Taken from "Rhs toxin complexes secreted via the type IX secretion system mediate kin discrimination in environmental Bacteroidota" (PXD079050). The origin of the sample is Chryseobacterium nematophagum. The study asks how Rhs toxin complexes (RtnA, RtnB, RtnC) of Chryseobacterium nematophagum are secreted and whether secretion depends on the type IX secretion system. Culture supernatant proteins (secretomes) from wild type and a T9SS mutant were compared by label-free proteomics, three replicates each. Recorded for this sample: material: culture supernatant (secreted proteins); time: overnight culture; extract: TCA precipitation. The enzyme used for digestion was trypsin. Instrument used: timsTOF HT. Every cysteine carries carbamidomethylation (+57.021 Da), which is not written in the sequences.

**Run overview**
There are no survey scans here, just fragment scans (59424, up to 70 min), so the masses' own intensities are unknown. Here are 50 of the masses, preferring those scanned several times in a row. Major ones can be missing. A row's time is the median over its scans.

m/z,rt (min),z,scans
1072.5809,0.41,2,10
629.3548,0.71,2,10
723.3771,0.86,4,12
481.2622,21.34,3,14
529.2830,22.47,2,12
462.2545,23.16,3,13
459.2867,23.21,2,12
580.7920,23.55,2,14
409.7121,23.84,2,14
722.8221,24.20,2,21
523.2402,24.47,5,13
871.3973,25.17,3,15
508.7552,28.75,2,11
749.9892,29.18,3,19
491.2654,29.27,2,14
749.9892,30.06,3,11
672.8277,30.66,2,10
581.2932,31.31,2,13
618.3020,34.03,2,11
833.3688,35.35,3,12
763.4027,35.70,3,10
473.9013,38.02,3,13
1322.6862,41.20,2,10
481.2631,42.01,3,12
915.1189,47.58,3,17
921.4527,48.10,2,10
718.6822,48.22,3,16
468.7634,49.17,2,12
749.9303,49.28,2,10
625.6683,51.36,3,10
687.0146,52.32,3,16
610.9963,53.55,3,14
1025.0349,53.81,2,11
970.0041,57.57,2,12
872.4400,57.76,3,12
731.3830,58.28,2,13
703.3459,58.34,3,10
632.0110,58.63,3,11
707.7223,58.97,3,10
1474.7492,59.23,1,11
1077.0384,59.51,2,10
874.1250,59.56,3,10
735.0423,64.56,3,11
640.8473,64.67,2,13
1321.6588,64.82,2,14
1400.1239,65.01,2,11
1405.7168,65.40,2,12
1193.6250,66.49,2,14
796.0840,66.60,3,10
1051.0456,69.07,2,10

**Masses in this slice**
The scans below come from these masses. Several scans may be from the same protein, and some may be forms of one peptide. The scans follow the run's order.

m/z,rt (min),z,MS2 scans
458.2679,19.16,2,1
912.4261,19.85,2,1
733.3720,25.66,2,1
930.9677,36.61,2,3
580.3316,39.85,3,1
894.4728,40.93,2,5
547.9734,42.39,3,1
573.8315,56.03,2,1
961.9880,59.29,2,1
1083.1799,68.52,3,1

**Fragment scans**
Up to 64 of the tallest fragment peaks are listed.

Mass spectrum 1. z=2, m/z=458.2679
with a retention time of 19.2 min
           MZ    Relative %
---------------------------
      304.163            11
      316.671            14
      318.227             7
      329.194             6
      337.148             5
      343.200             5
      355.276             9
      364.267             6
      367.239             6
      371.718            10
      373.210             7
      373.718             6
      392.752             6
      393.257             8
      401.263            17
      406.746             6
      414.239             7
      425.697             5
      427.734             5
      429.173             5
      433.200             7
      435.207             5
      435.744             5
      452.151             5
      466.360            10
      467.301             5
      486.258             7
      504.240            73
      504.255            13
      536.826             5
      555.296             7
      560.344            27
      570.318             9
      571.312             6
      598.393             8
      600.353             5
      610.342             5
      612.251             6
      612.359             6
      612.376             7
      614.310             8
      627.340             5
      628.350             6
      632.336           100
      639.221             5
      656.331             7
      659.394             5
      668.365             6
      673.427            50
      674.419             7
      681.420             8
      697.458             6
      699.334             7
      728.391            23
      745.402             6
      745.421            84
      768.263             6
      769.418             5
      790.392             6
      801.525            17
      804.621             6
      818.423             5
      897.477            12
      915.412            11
What each peak is: 304.163 (y2) | 316.671 (y5 2+) | 373.210 (y6 2+) | 433.200 (y3) | 504.240 (y4) | 612.376 (b6) | 632.336 (y5) | 728.391 (y6-NH3) | 745.421 (y6)
Matches:
1. GILKAEER - 95%
Protein: Pyrroline-5-carboxylate reductase (proC, A0A3M7TKY9)

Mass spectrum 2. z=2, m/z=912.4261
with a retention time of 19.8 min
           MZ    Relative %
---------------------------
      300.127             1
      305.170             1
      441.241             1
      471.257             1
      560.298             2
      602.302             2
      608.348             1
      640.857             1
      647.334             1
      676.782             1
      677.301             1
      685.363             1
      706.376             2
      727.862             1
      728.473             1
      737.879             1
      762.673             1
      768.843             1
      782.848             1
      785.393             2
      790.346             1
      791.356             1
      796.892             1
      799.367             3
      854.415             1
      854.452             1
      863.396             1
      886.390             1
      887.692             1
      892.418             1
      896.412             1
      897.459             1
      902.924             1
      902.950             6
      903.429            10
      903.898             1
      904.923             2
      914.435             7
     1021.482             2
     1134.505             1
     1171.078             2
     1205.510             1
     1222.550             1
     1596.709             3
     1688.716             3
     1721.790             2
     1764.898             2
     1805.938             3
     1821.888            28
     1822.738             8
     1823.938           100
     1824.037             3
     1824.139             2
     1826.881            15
What each peak is: 471.257 (b4) | 602.302 (b5) | 647.334 (y6) | 677.301 (y13 2+) | 790.346 (y15-NH3 2+) | 863.396 (y8) | 903.429 (parent-H2O 2+) | 903.898 (parent-NH3 2+) | 1021.482 (y10) | 1205.510 (y12-NH3) | 1222.550 (y12) | 1596.709 (y15)
Matches:
1. NIDKMNSGTTDENGTVK - 90%
Protein: DUF3298 domain-containing protein (D1632_08925, A0A3M7LCF3)

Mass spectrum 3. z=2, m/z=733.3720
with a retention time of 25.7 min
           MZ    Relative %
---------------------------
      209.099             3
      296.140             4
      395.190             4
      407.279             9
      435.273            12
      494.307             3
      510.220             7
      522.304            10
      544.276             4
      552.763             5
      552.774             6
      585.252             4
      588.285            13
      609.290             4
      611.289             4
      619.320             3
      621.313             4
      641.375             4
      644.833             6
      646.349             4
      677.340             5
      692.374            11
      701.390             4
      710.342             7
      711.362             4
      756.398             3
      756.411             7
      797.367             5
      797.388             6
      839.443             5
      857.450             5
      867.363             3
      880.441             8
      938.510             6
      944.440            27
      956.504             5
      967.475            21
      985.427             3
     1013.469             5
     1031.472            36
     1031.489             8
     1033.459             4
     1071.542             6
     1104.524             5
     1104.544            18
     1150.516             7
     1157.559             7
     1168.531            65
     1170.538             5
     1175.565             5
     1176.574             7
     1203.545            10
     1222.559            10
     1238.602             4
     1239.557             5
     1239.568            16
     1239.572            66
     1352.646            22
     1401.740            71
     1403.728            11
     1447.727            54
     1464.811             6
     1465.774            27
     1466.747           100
What each peak is: 395.190 (y3) | 435.273 (b4) | 494.307 (a5) | 510.220 (y4) | 522.304 (b5) | 609.290 (y5) | 611.289 (y11-H2O 2+) | 710.342 (y6) | 756.398 (b7) | 797.367 (y7) | 839.443 (b8-H2O) | 857.450 (b8) | 880.441 (y8-CH4SO) | 938.510 (b9-H2O) | 944.440 (y8) | 956.504 (b9) | 967.475 (y9-CH4SO) | 1013.469 (y9-H2O) | 1031.472 (y9) | 1071.542 (b10) | 1104.524 (y10-CH4SO) | 1150.516 (y10-H2O) | 1168.531 (y10) | 1175.565 (y11-CH4SO) | 1222.559 (y11-NH3) | 1239.568 (y11) | 1352.646 (y12)
Matches:
1. IIAHSFSTVDM(ox)TK - 99%
Protein: Peptidase M28 (D1632_03190, A0A3M7LE16)

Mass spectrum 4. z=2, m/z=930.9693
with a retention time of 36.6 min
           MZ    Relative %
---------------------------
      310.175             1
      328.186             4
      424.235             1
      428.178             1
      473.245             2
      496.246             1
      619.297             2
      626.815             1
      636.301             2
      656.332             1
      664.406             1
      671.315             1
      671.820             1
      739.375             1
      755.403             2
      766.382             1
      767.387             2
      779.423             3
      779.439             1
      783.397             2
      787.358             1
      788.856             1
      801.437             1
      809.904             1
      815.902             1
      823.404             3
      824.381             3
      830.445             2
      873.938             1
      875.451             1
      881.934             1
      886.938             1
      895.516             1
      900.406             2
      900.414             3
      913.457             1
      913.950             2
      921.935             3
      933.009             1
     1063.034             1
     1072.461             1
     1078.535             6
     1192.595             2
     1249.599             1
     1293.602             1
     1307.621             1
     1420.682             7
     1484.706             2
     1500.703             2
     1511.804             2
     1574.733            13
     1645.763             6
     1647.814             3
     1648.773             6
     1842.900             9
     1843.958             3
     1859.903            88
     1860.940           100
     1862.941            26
What each peak is: 310.175 (b3-H2O) | 328.186 (b3) | 664.406 (y5) | 755.403 (a8) | 766.382 (b8-NH3) | 767.387 (y14 2+) | 779.423 (y6) | 783.397 (b8) | 815.902 (y15-H2O 2+) | 1078.535 (y9) | 1192.595 (y10) | 1249.599 (y11) | 1293.602 (b13-NH3) | 1420.682 (y13) | 1648.773 (y15) | 1860.940 (parent)
Matches:
1. VIDLNGGNPSDDIKFEK - 90%
Protein: Thiol-activated cytolysin (D1632_06060, A0A3M7L8V3)

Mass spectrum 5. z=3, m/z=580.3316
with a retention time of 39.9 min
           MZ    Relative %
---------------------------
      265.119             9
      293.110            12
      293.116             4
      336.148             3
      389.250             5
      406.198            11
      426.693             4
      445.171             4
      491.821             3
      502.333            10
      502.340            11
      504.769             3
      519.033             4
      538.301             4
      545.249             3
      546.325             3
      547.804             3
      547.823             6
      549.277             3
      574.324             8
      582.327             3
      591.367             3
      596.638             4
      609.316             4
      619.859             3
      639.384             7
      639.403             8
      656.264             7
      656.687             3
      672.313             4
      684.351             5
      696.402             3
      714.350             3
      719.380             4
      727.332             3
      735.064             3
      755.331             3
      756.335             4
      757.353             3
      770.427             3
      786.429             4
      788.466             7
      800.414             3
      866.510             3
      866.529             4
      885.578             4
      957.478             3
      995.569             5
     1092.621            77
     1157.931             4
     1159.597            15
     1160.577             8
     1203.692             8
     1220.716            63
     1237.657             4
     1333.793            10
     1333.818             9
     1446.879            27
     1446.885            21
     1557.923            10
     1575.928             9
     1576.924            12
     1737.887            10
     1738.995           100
What each peak is: 265.119 (a2) | 293.116 (b2) | 389.250 (y3) | 406.198 (b3) | 502.333 (y4) | 538.301 (y9-NH3 2+) | 574.324 (parent-H2O 3+) | 639.384 (y5) | 788.466 (y13 2+) | 866.529 (y7) | 995.569 (y8) | 1092.621 (y9) | 1203.692 (y10-NH3) | 1220.716 (y10) | 1237.657 (b10) | 1333.793 (y11) | 1446.879 (y12) | 1557.923 (y13-H2O) | 1575.928 (y13) | 1576.924 (y13 M+1) | 1738.995 (parent)
Matches:
1. YELIKPENLHLITR - 99%
Protein: Pyrroline-5-carboxylate reductase (proC, A0A3M7TKY9)

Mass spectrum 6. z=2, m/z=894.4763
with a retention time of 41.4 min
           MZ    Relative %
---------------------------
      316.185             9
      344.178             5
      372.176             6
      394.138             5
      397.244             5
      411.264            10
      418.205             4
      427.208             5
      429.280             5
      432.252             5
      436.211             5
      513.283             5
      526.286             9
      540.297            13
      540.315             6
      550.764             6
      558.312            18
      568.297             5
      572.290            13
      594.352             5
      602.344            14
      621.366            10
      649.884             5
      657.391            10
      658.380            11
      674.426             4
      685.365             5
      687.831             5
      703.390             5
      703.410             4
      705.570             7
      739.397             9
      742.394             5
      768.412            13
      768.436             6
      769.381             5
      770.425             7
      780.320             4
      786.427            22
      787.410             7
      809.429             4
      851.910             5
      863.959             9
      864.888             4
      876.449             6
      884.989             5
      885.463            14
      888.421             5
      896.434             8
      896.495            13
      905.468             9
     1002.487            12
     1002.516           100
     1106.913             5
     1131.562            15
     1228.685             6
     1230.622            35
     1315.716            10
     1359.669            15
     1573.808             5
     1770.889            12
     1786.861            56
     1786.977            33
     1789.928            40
What each peak is: no assignments
Matches: no reliable match

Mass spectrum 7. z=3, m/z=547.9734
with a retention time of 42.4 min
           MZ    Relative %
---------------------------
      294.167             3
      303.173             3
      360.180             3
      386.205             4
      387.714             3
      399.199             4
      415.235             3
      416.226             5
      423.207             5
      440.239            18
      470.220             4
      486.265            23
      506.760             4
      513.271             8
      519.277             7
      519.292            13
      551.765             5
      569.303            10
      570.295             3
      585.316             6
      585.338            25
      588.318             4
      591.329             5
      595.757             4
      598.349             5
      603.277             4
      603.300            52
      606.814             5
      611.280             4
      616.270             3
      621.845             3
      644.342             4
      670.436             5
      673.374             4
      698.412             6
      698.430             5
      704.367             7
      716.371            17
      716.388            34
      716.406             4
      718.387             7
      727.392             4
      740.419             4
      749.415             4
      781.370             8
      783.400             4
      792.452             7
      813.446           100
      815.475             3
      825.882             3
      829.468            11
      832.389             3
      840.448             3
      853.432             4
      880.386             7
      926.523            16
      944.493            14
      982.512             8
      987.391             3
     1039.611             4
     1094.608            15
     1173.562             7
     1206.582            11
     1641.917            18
What each peak is: 294.167 (y2-H2O) | 415.235 (y6 2+) | 423.207 (y3-NH3) | 440.239 (y3) | 486.265 (b4) | 585.338 (b5) | 603.300 (y4) | 698.412 (b6) | 716.388 (y5) | 813.446 (b7) | 829.468 (y6) | 926.523 (b8) | 944.493 (y7) | 1039.611 (b9)
Matches:
1. LRTDVIDILYQHR - 99%
Protein: Aldo/keto reductase (D1632_08255, A0A3M7LDN6)

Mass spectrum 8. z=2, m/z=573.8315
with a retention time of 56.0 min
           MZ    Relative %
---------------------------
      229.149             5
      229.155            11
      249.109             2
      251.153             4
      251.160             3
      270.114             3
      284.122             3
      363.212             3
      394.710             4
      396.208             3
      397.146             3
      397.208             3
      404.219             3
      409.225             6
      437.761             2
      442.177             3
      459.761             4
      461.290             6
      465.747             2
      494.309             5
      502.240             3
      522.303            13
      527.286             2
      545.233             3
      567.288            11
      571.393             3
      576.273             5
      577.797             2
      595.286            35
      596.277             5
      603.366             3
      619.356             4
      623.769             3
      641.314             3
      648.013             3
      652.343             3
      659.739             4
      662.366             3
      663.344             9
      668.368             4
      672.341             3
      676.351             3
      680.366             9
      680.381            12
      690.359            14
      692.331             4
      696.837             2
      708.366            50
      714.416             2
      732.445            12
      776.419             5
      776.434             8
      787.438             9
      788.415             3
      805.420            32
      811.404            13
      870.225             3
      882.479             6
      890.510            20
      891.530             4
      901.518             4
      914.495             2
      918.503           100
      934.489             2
What each peak is: no assignments
Matches: unknown

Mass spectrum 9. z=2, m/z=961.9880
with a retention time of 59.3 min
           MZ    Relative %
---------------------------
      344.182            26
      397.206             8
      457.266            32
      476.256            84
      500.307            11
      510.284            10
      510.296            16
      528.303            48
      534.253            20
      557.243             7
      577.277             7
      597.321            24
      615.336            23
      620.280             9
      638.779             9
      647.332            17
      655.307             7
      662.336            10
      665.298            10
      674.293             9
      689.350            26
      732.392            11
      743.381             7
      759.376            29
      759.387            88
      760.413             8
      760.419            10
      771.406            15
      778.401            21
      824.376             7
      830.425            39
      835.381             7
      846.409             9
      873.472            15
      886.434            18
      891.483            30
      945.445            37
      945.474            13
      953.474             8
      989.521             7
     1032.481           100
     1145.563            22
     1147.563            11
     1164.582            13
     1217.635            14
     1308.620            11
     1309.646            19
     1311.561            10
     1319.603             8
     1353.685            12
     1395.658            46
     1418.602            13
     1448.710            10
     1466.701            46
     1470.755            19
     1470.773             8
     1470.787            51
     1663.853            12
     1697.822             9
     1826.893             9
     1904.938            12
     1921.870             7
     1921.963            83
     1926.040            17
What each peak is: 344.182 (b3) | 457.266 (b4) | 476.256 (y4) | 500.307 (a5) | 510.296 (b5-H2O) | 528.303 (b5) | 597.321 (b6-H2O) | 615.336 (b6) | 662.336 (y5) | 759.387 (y6) | 778.401 (b7) | 830.425 (y7) | 846.409 (y15-NH3 2+) | 873.472 (b8-H2O) | 891.483 (b8) | 945.445 (y8) | 953.474 (parent-NH3 2+) | 1032.481 (y9) | 1145.563 (y10) | 1164.582 (b11) | 1308.620 (y11) | 1395.658 (y12) | 1466.701 (y13)
Matches:
1. TLELASYLSDAPWPMTK - 99%
Protein: DUF2795 domain-containing protein (D1631_03820, A0A3M7TC45)

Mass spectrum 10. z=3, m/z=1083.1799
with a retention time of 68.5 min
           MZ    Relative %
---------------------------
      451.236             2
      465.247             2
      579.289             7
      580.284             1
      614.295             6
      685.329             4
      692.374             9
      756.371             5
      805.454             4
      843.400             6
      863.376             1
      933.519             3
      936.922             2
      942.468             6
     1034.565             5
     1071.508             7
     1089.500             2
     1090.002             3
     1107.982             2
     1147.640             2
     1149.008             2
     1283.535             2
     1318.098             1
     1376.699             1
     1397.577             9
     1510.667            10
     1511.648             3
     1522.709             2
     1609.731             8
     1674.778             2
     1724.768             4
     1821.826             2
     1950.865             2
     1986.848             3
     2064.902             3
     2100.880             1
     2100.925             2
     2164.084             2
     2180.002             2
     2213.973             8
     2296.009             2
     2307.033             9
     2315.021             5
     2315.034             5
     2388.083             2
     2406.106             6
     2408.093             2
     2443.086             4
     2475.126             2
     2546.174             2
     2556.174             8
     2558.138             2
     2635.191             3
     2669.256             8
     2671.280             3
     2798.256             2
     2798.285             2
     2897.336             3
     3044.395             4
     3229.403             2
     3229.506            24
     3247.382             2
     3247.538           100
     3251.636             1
What each peak is: 465.247 (y4) | 579.289 (y5) | 692.374 (y6) | 805.454 (y7) | 933.519 (y8) | 1034.565 (y9) | 1147.640 (y10) | 1149.008 (b20-H2O 2+) | 1283.535 (b11) | 1397.577 (b12) | 1510.667 (b13) | 1522.709 (b26 2+) | 1609.731 (b14) | 1724.768 (b15) | 1986.848 (b17) | 2100.880 (b18) | 2213.973 (b19) | 2315.021 (b20) | 2443.086 (b21) | 2556.174 (b22) | 2669.256 (b23) | 2897.336 (b25) | 3044.395 (b26) | 3247.538 (parent)
Matches:
1. ATHYHNESDDINIVDFDNLTQIINNFGK - 99%
Protein: Peptidase M28 (D1632_03190, A0A3M7LE16)
Probable co-eluting peptide: SLYSSHMLDLSEESLEENLEVSAAYFER (3+), giving 614.295 (y4) | 685.329 (y5) | 756.371 (y6) | 843.400 (y7) | 942.468 (y8) | 1071.508 (y9) | 1821.826 (b16) | 1950.865 (b17) | 2064.902 (b18) | 2307.033 (b20) | 2406.106 (b21) | 2798.285 (b25)

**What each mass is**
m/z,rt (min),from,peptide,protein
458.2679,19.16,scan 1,GILKAEER,proC
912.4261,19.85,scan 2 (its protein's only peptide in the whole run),NIDKMNSGTTDENGTVK,DUF3298 domain-containing protein (A0A3M7LCF3) (rests on one peptide)
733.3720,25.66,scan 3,IIAHSFSTVDM(ox)TK,Peptidase M28 (A0A3M7LE16)
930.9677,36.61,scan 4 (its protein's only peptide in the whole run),VIDLNGGNPSDDIKFEK,Thiol-activated cytolysin (A0A3M7L8V3) (rests on one peptide)
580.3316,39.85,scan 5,YELIKPENLHLITR,proC
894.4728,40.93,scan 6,unassigned,-
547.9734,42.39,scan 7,LRTDVIDILYQHR,Aldo/keto reductase (A0A3M7LDN6)
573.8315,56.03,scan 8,unassigned,-
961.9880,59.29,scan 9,TLELASYLSDAPWPMTK,DUF2795 domain-containing protein (A0A3M7TC45)
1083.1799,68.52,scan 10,ATHYHNESDDINIVDFDNLTQIINNFGK,Peptidase M28 (A0A3M7LE16)

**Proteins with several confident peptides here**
- Scans 1 and 5: 2 peptides of Pyrroline-5-carboxylate reductase (proC, A0A3M7TKY9). These scans cover residues 22-35 and 254-261 of its 267 residues.
- Scans 3 and 10: 2 peptides of Peptidase M28 (D1632_03190, A0A3M7LE16). These scans cover residues 249-289 of its 310 residues.